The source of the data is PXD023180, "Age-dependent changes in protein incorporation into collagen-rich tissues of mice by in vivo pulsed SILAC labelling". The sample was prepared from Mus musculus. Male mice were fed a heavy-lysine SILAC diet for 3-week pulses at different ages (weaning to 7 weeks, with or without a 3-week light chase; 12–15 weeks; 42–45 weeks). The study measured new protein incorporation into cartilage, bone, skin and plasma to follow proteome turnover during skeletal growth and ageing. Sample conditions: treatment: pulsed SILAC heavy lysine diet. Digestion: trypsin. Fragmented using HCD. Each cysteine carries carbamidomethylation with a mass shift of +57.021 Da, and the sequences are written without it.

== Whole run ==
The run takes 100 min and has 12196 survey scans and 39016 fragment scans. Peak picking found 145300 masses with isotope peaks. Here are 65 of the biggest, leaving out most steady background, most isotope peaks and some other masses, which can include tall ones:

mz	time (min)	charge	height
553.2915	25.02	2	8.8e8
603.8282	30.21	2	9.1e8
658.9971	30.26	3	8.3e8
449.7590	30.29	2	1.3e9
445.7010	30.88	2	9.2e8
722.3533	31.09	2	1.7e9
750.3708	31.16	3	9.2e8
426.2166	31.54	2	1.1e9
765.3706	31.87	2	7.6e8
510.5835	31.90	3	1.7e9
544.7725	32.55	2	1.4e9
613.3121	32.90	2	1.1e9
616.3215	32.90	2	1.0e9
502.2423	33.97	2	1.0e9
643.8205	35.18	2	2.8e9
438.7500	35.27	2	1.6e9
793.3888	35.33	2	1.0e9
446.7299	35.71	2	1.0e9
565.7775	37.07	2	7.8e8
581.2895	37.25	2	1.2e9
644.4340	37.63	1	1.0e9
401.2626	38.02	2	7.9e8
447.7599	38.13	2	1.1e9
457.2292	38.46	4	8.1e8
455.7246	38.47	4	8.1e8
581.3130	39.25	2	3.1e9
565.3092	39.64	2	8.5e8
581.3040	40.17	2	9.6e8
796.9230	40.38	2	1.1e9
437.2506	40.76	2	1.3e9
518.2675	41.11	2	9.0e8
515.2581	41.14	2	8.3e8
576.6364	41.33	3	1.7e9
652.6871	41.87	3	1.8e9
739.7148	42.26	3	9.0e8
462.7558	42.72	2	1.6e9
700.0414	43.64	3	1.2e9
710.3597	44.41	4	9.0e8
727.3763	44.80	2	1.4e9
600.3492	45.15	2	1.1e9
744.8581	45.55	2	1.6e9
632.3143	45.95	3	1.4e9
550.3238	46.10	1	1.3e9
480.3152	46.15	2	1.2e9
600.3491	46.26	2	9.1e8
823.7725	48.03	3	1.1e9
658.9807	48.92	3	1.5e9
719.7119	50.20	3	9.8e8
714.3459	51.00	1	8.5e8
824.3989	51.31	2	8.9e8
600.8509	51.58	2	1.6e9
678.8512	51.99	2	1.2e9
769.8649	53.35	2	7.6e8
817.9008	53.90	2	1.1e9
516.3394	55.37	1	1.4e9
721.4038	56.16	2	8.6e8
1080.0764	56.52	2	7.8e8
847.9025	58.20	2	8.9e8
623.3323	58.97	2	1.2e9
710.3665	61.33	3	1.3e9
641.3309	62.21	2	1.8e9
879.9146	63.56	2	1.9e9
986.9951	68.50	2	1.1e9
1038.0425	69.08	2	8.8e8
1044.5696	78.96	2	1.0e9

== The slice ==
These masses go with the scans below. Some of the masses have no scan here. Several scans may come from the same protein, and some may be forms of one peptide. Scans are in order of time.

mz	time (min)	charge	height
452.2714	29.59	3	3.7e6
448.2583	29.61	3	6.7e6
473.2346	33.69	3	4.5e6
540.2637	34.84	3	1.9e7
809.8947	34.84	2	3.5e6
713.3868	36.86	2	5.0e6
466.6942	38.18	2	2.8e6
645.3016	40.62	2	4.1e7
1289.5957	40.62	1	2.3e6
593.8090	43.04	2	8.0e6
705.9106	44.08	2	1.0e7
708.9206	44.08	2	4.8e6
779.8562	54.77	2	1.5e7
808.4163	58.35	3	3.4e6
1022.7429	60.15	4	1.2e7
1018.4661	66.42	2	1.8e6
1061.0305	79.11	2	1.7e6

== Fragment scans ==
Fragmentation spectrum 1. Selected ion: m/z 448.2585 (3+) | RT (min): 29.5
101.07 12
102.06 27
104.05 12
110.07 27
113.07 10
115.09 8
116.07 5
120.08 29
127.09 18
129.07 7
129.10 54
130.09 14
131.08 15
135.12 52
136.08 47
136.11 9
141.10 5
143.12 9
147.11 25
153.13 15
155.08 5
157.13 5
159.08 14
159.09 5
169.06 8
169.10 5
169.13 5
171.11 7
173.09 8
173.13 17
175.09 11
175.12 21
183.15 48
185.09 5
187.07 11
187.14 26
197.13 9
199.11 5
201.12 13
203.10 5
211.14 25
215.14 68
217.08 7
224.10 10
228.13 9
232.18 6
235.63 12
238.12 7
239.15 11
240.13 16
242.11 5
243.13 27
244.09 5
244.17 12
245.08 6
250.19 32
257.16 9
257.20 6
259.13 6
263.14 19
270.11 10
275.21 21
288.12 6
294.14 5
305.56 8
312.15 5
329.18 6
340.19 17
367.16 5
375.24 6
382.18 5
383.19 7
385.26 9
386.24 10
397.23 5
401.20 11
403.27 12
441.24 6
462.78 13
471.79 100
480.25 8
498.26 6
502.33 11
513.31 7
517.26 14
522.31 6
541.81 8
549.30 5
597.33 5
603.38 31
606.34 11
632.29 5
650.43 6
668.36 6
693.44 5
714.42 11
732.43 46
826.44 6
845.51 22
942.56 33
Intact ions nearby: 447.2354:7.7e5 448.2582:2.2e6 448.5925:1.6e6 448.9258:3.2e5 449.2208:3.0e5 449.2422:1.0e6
Suggested sequence: IEGTPLETVQKK
ID confidence: 99%
Source protein: NADH dehydrogenase [ubiquinone] 1 beta subcomplex subunit 3 (Ndufb3, Q9CQZ6)
Explained peaks: {"y8++": 471.79, "a2": 215.14, "y1-H2O": 129.10, "y6": 732.43, "y8": 942.56, "y5": 603.38, "b2": 243.13, "imm E": 102.06, "y1": 147.11, "y7": 845.51, "y2": 275.21, "int. PLE": 340.19, "y1-NH3": 130.09, "y8-H2O++": 462.78, "y3": 403.27, "imm Q": 101.07, "y11-H2O++": 606.34, "y4": 502.33, "b4": 401.20, "y6-H2O": 714.42, "y3-NH3": 386.24, "int. EGT-H2O": 270.11, "y3-H2O": 385.26, "b5-H2O": 480.25, "y10-H2O++": 541.81, "b4-H2O": 383.19, "y9-H2O++": 513.31, "b5": 498.26, "int. EGT": 288.12, "y9++": 522.31, "int. TVQ": 329.18, "int. PLETVQ": 668.36, "int. TPLE": 441.24, "y2-H2O": 257.20}

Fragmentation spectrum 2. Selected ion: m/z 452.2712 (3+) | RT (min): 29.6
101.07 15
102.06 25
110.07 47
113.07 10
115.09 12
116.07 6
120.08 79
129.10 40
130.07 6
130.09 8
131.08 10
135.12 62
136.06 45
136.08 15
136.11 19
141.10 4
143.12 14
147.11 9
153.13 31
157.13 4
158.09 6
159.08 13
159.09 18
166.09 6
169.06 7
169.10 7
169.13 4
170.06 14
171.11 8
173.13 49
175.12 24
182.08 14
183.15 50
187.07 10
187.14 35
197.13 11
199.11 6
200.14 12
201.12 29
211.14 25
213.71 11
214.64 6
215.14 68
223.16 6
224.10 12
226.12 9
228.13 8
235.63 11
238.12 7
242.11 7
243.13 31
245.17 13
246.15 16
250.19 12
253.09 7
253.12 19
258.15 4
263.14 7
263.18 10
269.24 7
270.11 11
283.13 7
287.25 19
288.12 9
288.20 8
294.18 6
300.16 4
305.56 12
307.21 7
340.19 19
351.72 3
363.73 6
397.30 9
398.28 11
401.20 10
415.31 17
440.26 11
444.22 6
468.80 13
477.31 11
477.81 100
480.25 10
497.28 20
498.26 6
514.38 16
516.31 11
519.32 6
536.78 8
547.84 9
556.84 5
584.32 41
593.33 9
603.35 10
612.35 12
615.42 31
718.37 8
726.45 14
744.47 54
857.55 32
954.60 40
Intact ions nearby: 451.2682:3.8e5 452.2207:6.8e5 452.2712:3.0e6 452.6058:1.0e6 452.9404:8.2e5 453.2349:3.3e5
Relative to scan 1, this peptide measures about 12.04 Da heavier. The peaks in common include that scan's b2, b4 and b5. Shifted by that mass: scan 1's y2 to 287.25, y3 to 415.31, y4 to 514.38, y5 to 615.42, y6 to 744.47.
Suggested sequence: IEGTPLETVQK[Label:13C(6)]K[Label:13C(6)]
ID confidence: 99%
Source protein: NADH dehydrogenase [ubiquinone] 1 beta subcomplex subunit 3 (Ndufb3, Q9CQZ6)
Explained peaks: {"y8++": 477.81, "a2": 215.14, "y1-H2O": 135.12, "y6": 744.47, "y8": 954.60, "y7": 857.55, "y5": 615.42, "b2": 243.13, "y1": 153.13, "imm E": 102.06, "int. PLE": 340.19, "y1-NH3": 136.11, "y2": 287.25, "y3": 415.31, "y4": 514.38, "imm Q": 101.07, "y6-H2O": 726.45, "y8-H2O++": 468.80, "y11-H2O++": 612.35, "y3-NH3": 398.28, "int. EGT-H2O": 270.11, "b4": 401.20, "b5-H2O": 480.25, "b6-H2O": 593.33, "int. EGT": 288.12, "y10-H2O++": 547.84, "y3-H2O": 397.30, "y2-H2O": 269.24, "y6-H2O++": 363.73, "y9-H2O++": 519.32, "b5": 498.26, "y10++": 556.84, "b3": 300.16}

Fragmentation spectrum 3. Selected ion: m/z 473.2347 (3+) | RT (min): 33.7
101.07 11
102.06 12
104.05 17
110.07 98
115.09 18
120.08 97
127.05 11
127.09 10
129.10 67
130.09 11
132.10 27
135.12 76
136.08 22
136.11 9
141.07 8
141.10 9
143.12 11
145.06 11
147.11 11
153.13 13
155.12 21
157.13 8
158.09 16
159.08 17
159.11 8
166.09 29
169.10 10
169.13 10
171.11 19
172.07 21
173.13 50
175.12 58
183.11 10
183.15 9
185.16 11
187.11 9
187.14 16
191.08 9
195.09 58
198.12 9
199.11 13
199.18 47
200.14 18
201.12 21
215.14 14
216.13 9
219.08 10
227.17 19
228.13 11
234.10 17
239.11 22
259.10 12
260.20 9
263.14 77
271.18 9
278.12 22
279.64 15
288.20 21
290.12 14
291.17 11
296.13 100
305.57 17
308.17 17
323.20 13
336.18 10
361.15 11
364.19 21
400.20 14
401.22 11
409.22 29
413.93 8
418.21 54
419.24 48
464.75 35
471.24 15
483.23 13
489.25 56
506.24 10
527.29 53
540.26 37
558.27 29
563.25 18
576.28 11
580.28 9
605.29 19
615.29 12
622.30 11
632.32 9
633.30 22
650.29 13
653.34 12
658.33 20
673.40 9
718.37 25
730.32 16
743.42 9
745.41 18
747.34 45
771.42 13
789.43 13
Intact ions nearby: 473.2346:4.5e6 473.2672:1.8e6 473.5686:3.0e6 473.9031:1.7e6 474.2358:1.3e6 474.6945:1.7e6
Suggested sequence: KSMAASGNLGHTPF
ID confidence: 99%
Source protein: Cytochrome b-c1 complex subunit 2, mitochondrial (Uqcrc2, Q9DB77)
Explained peaks: {"int. GHT": 296.13, "imm H": 110.07, "imm F": 120.08, "y2": 263.14, "b5": 489.25, "b4": 418.21, "b8": 747.34, "y5-H2O": 540.26, "y5": 558.27, "int. LGHT": 409.22, "y1": 166.09, "b7": 633.30, "int. GHT-H2O": 278.12, "y3": 364.19, "imm M": 104.05, "int. LGH": 308.17, "b8-NH3": 730.32, "b5-H2O": 471.24, "y5++": 279.64, "int. SMA": 290.12, "b4-H2O": 400.20, "y4-H2O": 483.23, "b2-NH3": 199.11, "y6-H2O": 653.34, "int. SGN": 259.10, "b7-H2O": 615.29, "int. SMAA": 361.15, "b6": 576.28, "y6++": 336.18, "b2": 216.13, "b2-H2O": 198.12}

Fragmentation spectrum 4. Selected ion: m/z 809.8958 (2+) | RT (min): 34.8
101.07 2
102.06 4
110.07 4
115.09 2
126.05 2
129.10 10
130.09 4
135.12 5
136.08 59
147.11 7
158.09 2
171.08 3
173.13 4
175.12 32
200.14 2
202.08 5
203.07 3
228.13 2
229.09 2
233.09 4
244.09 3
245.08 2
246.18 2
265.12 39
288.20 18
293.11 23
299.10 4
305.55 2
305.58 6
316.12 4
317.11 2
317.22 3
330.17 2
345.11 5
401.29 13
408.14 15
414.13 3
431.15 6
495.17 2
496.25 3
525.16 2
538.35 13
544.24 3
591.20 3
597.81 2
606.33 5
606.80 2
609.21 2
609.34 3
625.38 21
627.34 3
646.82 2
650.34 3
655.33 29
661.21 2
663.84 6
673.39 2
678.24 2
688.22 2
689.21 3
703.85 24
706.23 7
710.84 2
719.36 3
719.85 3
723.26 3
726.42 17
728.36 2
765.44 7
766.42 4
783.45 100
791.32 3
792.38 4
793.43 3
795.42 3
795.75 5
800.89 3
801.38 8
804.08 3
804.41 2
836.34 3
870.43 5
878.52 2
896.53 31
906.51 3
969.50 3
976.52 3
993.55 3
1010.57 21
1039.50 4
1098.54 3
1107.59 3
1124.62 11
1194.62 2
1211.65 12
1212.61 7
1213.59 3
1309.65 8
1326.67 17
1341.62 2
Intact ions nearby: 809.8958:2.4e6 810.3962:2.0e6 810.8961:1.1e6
Suggested sequence: YEDSNNLGTSHLLR
ID confidence: 99%
Source protein: Cytochrome b-c1 complex subunit 2, mitochondrial (Uqcrc2, Q9DB77)
Explained peaks: {"y7": 783.45, "imm Y": 136.08, "a2": 265.12, "y1": 175.12, "y8": 896.53, "y12-NH3++": 655.33, "b2": 293.11, "y5": 625.38, "y9": 1010.57, "y2": 288.20, "y12": 1326.67, "y6": 726.42, "b3": 408.14, "y3": 401.29, "y4": 538.35, "y11": 1211.65, "y10": 1124.62, "p-NH3++": 801.38, "y12-NH3": 1309.65, "y7-H2O": 765.44, "b6-NH3": 706.23, "y12++": 663.84, "int. DSNN": 431.15, "y11++": 606.33, "int. DSN-H2O": 299.10, "imm H": 110.07, "imm E": 102.06, "y7-NH3": 766.42, "int. SNN": 316.12, "y9-NH3": 993.55, "b7": 836.34, "y10-NH3": 1107.59, "p-H2O++": 800.89, "y13-NH3++": 719.85, "int. DS": 203.07, "b5-H2O": 591.20, "y13-H2O++": 719.36, "b6": 723.26, "int. NL-CO": 200.14, "int. DSN": 317.11, "y11-NH3": 1194.62, "b5": 609.21, "int. NL": 228.13, "y13++": 728.36, "int. ED": 245.08, "y11-NH3++": 597.81, "int. NN": 229.09, "b4": 495.17, "y1-NH3": 158.09, "y8-H2O": 878.52}

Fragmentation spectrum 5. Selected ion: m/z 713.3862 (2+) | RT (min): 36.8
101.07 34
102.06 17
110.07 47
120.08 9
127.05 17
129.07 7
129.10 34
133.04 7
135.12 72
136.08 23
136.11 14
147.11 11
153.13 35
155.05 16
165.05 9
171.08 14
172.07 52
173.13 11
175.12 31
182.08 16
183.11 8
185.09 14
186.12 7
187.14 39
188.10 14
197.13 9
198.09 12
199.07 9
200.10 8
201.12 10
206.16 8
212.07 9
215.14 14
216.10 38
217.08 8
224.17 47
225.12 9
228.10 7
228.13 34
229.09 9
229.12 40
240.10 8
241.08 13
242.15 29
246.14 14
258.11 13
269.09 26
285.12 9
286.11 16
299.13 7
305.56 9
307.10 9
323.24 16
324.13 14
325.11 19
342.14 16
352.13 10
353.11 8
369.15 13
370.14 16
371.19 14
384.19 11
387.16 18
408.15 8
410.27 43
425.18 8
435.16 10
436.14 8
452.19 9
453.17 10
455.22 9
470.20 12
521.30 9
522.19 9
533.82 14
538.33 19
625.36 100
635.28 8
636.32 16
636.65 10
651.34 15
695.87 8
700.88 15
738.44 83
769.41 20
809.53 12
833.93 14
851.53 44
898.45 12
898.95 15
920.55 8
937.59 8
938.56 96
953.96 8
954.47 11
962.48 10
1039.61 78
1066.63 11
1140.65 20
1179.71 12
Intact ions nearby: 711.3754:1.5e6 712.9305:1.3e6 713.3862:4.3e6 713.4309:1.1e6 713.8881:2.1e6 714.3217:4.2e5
Suggested sequence: GNNTTSLLSQSVAK[Label:13C(6)]
ID confidence: 99%
Source protein: Cytochrome b-c1 complex subunit 2, mitochondrial (Uqcrc2, Q9DB77)
Explained peaks: {"y6": 625.36, "y9": 938.56, "y7": 738.44, "y10": 1039.61, "y1-H2O": 135.12, "b2": 172.07, "y2": 224.17, "y8": 851.53, "y4": 410.27, "int. NT": 216.10, "y1": 153.13, "imm Q": 101.07, "b3-NH3": 269.09, "y11": 1140.65, "y5": 538.33, "b4": 387.16, "b4-NH3": 370.14, "b3": 286.11, "y3": 323.24, "b2-NH3": 155.05, "y1-NH3": 136.11, "int. NT-CO": 188.10, "b4-H2O": 369.15, "int. NT-H2O": 198.09, "b5-H2O": 470.20, "int. SL-CO": 173.13, "int. SL": 201.12, "int. NN": 229.09, "y5-NH3": 521.30, "y9-H2O": 920.55, "int. SL-H2O": 183.11, "y2-H2O": 206.16}

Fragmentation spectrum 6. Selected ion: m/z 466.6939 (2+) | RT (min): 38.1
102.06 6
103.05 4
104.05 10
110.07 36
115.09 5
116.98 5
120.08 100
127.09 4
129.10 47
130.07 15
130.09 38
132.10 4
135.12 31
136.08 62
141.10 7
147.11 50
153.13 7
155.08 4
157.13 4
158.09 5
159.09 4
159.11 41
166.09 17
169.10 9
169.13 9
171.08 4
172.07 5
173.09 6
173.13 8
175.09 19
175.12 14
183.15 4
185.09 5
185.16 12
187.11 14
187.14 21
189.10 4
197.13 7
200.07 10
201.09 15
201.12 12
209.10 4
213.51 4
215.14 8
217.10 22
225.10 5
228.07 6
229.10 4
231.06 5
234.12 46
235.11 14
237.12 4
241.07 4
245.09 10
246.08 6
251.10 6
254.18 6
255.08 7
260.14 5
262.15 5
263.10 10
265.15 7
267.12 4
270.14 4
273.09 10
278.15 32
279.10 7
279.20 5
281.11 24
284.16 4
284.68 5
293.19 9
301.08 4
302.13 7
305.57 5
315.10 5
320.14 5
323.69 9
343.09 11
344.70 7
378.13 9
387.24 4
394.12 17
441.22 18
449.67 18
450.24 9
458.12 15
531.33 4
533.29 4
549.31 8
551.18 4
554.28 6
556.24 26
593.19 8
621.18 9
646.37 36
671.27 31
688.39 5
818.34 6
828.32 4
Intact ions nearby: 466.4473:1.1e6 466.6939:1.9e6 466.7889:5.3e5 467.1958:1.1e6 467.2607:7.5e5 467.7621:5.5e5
Suggested sequence: NFDDYMK
ID confidence: 99%
Source protein: Fatty acid-binding protein, adipocyte (Fabp4, P04117) (or a close relative)
Explained peaks: {"imm F": 120.08, "imm Y": 136.08, "y1": 147.11, "y1-H2O": 129.10, "a2": 234.12, "y1-NH3": 130.09, "y2": 278.15, "y5": 671.27, "y4": 556.24, "y3": 441.22, "int. DDY": 394.12, "b2-NH3": 245.09, "imm M": 104.05, "int. FDD": 378.13, "y6": 818.34, "y2-H2O": 260.14}

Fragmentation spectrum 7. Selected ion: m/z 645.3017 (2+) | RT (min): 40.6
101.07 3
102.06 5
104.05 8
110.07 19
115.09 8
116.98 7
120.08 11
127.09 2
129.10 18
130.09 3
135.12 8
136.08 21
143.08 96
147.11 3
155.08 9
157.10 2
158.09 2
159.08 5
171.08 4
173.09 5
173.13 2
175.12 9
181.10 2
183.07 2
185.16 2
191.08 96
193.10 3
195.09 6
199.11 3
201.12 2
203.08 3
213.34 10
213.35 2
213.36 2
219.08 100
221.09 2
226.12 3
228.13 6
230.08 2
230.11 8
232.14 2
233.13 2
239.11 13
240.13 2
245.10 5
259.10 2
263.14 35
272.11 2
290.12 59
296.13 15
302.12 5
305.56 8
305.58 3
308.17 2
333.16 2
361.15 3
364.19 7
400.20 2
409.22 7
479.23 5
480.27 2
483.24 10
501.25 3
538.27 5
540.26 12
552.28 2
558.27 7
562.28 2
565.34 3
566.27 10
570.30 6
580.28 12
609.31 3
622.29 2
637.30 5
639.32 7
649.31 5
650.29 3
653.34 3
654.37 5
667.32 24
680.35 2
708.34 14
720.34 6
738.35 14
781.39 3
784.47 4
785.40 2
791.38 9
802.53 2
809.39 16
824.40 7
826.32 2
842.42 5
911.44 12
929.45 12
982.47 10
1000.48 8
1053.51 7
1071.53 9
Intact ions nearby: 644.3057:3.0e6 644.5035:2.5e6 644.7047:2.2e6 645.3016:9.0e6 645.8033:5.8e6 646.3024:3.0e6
Against scan 3, the neutral mass is about 128.09 Da lighter. Shared peaks include that scan's y2, y3 and y5. Shifted by that mass: scan 3's b4 to 290.12 (b3 here), b5 to 361.15 (b4 here).
Suggested sequence: SMAASGNLGHTPF
ID confidence: 99%
Source protein: Cytochrome b-c1 complex subunit 2, mitochondrial (Uqcrc2, Q9DB77)
Explained peaks: {"b2": 219.08, "int. AA": 143.08, "a2": 191.08, "b3": 290.12, "y2": 263.14, "imm H": 110.07, "int. GHT": 296.13, "int. HT": 239.11, "y5-H2O": 540.26, "y9": 929.45, "y9-H2O": 911.44, "imm F": 120.08, "y4-H2O": 483.24, "y10-H2O": 982.47, "y11": 1071.53, "imm M": 104.05, "y10": 1000.48, "int. AA-CO": 115.09, "int. AAS": 230.11, "int. LGHT": 409.22, "y8-H2O": 824.40, "y5": 558.27, "y3": 364.19, "y11-H2O": 1053.51, "int. GH": 195.09, "int. NL": 228.13, "int. AS": 159.08, "y8": 842.42, "b4": 361.15, "int. MA": 203.08, "y6-H2O": 653.34, "int. TP": 199.11, "y4": 501.25, "int. TP-H2O": 181.10, "int. LGH": 308.17, "a4": 333.16, "y7": 785.40, "int. SGN": 259.10, "b3-H2O": 272.11}

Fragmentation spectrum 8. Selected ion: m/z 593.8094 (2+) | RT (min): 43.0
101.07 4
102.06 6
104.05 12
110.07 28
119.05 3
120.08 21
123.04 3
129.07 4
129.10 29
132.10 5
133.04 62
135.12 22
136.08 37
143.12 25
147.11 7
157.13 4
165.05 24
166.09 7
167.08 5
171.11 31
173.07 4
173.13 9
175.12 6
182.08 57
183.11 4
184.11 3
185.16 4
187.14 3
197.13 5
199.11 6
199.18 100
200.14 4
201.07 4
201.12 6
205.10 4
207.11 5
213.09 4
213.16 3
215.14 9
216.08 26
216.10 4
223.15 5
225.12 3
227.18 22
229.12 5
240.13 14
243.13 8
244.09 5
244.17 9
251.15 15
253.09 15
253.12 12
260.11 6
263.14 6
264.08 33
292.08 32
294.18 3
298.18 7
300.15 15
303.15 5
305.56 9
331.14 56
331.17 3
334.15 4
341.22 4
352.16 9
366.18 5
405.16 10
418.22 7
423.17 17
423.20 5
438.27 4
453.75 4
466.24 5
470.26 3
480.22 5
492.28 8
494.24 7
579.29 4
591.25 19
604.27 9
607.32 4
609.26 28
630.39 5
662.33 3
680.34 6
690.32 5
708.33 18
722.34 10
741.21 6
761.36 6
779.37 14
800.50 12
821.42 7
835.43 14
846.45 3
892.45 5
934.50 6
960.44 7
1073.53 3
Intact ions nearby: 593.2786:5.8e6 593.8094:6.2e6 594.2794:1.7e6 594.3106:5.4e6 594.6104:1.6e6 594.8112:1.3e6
Suggested sequence: IIENLHDVAY
ID confidence: 85%
Lower-ranked matches: something unlisted, 15%
Source protein: Cytochrome b-c1 complex subunit 2, mitochondrial (Uqcrc2, Q9DB77)
Explained peaks: {"a2": 199.18, "y1": 182.08, "imm Y": 136.08, "imm H": 110.07, "b2": 227.18, "b7": 835.43, "y2": 253.12, "y5": 604.27, "int. HDV": 352.16, "y8": 960.44, "int. ENLH": 494.24, "b7++": 418.22, "b8": 934.50, "imm E": 102.06, "int. LHD": 366.18, "int. HDVA": 423.20, "int. NLHD": 480.22, "y9": 1073.53, "b4": 470.26}

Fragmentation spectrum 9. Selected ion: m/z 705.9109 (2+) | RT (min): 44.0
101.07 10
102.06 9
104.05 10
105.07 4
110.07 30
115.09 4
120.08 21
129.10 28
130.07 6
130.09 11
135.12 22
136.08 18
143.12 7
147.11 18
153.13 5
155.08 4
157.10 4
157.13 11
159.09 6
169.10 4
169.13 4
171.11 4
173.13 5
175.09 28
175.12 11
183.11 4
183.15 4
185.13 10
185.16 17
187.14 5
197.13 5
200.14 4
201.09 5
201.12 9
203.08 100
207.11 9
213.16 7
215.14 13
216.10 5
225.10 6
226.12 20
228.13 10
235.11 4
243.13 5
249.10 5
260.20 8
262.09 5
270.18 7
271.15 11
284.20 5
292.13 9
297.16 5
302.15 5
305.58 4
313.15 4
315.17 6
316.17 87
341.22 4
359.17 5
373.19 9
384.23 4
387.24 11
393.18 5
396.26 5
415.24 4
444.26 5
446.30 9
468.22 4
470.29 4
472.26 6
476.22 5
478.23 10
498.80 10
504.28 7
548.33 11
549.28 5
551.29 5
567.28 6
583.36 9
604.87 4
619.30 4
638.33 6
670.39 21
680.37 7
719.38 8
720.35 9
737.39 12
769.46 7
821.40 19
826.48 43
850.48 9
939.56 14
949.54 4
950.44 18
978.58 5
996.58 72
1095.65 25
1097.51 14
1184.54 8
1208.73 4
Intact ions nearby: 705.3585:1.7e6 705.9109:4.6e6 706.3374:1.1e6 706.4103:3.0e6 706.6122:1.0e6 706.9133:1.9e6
Suggested sequence: MALVGLGVSHSVLK
ID confidence: 99%
Source protein: Cytochrome b-c1 complex subunit 2, mitochondrial (Uqcrc2, Q9DB77)
Explained peaks: {"b2": 203.08, "b3": 316.17, "y10": 996.58, "y8": 826.48, "imm H": 110.07, "a2": 175.09, "y1-H2O": 129.10, "y11": 1095.65, "y6": 670.39, "y1": 147.11, "int. LV-CO": 185.16, "y9": 939.56, "int. AL-CO": 157.13, "y11++": 548.33, "y1-NH3": 130.09, "a4": 387.24, "int. GLG": 228.13, "imm M": 104.05, "y10++": 498.80, "int. AL": 185.13, "y4": 446.30, "y5": 583.36, "y2": 260.20, "int. LV": 213.16, "y7": 769.46, "int. GL-CO": 143.12, "int. LVG": 270.18, "b5": 472.26, "int. SH": 225.10, "int. ALV": 284.20, "y10-H2O": 978.58, "a5": 444.26, "b4": 415.24, "int. ALVG": 341.22, "int. GL": 171.11, "y12++": 604.87, "int. VG": 157.10, "y12": 1208.73, "y9++": 470.29}

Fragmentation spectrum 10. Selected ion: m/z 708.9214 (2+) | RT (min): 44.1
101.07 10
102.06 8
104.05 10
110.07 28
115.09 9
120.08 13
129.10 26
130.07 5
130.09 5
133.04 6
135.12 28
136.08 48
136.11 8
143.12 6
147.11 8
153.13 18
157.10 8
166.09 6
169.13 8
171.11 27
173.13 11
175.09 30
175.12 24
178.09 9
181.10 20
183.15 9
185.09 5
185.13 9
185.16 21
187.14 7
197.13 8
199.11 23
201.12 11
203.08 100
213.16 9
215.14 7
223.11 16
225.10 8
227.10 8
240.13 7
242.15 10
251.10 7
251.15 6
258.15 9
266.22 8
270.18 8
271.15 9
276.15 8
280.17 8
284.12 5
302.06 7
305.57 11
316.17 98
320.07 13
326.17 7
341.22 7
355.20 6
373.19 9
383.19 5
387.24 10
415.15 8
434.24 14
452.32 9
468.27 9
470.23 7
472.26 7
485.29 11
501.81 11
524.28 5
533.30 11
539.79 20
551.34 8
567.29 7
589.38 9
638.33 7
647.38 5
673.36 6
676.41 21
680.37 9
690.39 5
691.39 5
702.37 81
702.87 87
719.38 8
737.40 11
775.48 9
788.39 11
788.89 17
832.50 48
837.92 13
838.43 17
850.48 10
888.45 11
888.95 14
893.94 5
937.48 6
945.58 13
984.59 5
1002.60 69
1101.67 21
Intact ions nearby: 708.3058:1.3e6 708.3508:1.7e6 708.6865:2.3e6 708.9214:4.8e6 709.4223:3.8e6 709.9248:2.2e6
Against scan 9, the neutral mass is about 6.02 Da heavier. Recurring here: that scan's b2, b3 and b5. Moved by the same mass: scan 9's y1 to 153.13, y2 to 266.22, y4 to 452.32, y5 to 589.38, y6 to 676.41.
Suggested sequence: MALVGLGVSHSVLK[Label:13C(6)]
ID confidence: 99%
Source protein: Cytochrome b-c1 complex subunit 2, mitochondrial (Uqcrc2, Q9DB77)
Explained peaks: {"b2": 203.08, "b3": 316.17, "y10": 1002.60, "y8": 832.50, "a2": 175.09, "imm H": 110.07, "y1-H2O": 135.12, "y11": 1101.67, "y6": 676.41, "y1": 153.13, "y9": 945.58, "y10++": 501.81, "imm M": 104.05, "y4": 452.32, "y5": 589.38, "y7": 775.48, "y11++": 551.34, "y2": 266.22, "y1-NH3": 136.11, "int. LVG": 270.18, "int. ALVG": 341.22, "b5": 472.26, "y10-H2O": 984.59}

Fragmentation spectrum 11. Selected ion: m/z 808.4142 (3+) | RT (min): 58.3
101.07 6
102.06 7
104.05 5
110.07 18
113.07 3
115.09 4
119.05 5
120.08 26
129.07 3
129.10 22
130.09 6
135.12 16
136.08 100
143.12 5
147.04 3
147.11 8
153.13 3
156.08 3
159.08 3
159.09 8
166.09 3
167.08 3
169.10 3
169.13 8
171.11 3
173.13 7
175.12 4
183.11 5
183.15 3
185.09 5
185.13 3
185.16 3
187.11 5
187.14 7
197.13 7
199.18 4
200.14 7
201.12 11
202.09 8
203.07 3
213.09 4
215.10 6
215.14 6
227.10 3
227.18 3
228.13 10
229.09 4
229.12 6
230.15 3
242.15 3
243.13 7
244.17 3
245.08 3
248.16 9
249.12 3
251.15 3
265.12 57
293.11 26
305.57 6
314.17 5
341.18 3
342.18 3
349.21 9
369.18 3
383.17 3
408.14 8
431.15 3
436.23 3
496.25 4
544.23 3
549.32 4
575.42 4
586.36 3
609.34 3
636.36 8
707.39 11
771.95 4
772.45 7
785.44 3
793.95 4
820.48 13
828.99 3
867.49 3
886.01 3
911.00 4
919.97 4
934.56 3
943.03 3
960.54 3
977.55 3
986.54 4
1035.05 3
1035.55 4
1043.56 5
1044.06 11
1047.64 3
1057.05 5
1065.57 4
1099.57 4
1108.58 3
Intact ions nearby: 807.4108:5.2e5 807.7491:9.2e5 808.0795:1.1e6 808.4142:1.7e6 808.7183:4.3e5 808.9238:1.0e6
Suggested sequence: YEDSNN[Deamidated]LGTSHLLRLASSLTTK with an M+2 precursor
ID confidence: 45%
Lower-ranked matches: YEDSN[Deamidated]NLGTSHLLRLASSLTTK with an M+2 precursor, 40%
Source protein: Cytochrome b-c1 complex subunit 2, mitochondrial (Uqcrc2, Q9DB77)
Explained peaks under the best match: {"imm Y": 136.08, "a2": 265.12, "b2": 293.11, "y1-H2O": 129.10, "imm H": 110.07, "y8": 820.48, "y7": 707.39, "y2": 248.16, "y3": 349.21, "y1": 147.11, "b3": 408.14, "y6": 636.36, "imm E": 102.06, "y1-NH3": 130.09, "y5": 549.32, "int. GTSH": 383.17, "y2-H2O": 230.15}

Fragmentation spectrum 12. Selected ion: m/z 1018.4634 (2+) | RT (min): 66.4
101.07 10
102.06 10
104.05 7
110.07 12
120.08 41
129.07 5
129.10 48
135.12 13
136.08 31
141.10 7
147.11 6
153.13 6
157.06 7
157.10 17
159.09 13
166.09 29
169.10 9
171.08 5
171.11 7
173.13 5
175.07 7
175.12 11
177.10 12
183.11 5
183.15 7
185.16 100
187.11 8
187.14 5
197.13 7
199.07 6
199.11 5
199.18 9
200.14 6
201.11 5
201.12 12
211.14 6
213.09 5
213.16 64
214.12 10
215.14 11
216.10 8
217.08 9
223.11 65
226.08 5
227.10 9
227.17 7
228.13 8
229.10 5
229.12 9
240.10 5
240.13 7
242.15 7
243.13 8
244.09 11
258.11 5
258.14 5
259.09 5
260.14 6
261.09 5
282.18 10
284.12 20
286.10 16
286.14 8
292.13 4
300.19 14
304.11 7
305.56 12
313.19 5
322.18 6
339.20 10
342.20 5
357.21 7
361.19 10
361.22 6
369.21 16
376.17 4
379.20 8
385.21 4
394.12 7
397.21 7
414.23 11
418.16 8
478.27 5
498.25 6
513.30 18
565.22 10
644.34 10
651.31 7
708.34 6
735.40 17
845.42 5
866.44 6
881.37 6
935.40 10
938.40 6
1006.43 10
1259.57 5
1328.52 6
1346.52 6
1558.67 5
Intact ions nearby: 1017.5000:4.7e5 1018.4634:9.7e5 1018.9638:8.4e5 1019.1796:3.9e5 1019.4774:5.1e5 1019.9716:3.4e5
Suggested sequence: LVSSENFDDYMKEVGVGF
ID confidence: 90%
Source protein: Fatty acid-binding protein, adipocyte (Fabp4, P04117)
Explained peaks: {"a2": 185.16, "y2": 223.11, "b2": 213.16, "imm F": 120.08, "imm Y": 136.08, "y1": 166.09, "y7": 735.40, "int. SSE-H2O": 286.10, "b4-H2O": 369.21, "b3": 300.19, "int. KEVG": 414.23, "imm E": 102.06, "int. GVG": 214.12, "y4-H2O": 361.19, "int. KEV-H2O": 339.20, "b3-H2O": 282.18, "int. SSEN": 418.16, "y4": 379.20, "int. EVG": 286.14, "int. SSE": 304.11, "imm M": 104.05, "int. DDY": 394.12, "int. KEV": 357.21, "y8": 866.44, "y3": 322.18, "b5-H2O": 498.25, "y5": 478.27, "int. VGVG": 313.19, "y11": 1259.57, "b13": 1558.67, "int. EVGV": 385.21}

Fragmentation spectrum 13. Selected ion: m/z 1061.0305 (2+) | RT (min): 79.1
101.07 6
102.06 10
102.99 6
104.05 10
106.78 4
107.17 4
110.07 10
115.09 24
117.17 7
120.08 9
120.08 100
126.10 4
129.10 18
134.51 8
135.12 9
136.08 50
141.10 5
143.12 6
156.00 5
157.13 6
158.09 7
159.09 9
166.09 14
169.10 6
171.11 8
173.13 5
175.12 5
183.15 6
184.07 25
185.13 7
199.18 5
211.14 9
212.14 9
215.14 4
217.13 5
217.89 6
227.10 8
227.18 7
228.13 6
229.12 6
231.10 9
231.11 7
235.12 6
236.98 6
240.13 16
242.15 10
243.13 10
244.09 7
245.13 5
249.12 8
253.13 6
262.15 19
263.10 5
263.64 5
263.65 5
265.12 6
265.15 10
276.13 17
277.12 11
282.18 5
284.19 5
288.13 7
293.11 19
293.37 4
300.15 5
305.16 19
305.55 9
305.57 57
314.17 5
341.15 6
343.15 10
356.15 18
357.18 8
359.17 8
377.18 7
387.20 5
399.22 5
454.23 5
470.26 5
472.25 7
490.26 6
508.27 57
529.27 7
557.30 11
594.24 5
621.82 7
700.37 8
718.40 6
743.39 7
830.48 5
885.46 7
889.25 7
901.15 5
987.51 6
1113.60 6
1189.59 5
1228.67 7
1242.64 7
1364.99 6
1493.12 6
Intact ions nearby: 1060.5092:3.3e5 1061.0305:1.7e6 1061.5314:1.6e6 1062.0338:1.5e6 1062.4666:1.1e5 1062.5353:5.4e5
Suggested sequence: no reliable match

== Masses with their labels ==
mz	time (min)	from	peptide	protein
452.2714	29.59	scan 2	IEGTPLETVQK[Label:13C(6)]K[Label:13C(6)]	Ndufb3
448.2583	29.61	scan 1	IEGTPLETVQKK	Ndufb3
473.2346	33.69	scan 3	KSMAASGNLGHTPF	Uqcrc2
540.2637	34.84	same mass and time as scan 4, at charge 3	YEDSNNLGTSHLLR	Uqcrc2
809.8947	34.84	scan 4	YEDSNNLGTSHLLR	Uqcrc2
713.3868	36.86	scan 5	GNNTTSLLSQSVAK[Label:13C(6)]	Uqcrc2
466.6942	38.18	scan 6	NFDDYMK	Fabp4 (or a close relative)
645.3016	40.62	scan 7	SMAASGNLGHTPF	Uqcrc2
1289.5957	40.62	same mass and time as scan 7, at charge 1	SMAASGNLGHTPF	Uqcrc2
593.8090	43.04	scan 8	IIENLHDVAY	Uqcrc2
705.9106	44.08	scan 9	MALVGLGVSHSVLK	Uqcrc2
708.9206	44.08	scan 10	MALVGLGVSHSVLK[Label:13C(6)]	Uqcrc2
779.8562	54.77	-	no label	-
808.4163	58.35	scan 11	YEDSNN[Deamidated]LGTSHLLRLASSLTTK with an M+2 precursor (uncertain)	Uqcrc2
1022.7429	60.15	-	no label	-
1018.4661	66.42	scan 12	LVSSENFDDYMKEVGVGF	Fabp4
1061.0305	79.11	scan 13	no label	-

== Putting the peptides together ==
- Scans 3, 4, 5, 7, 8, 9, 10 and 11: 7 peptides of Cytochrome b-c1 complex subunit 2, mitochondrial (Uqcrc2, Q9DB77). These scans cover residues 71-92, 173-182, 218-231, 302-315 and 436-449 of its 453 residues.
- Scans 6 and 12: 2 peptides of Fatty acid-binding protein, adipocyte (Fabp4, P04117). These scans cover residues 11-28 of its 132 residues. 1 of the peptides could also come from a close relative.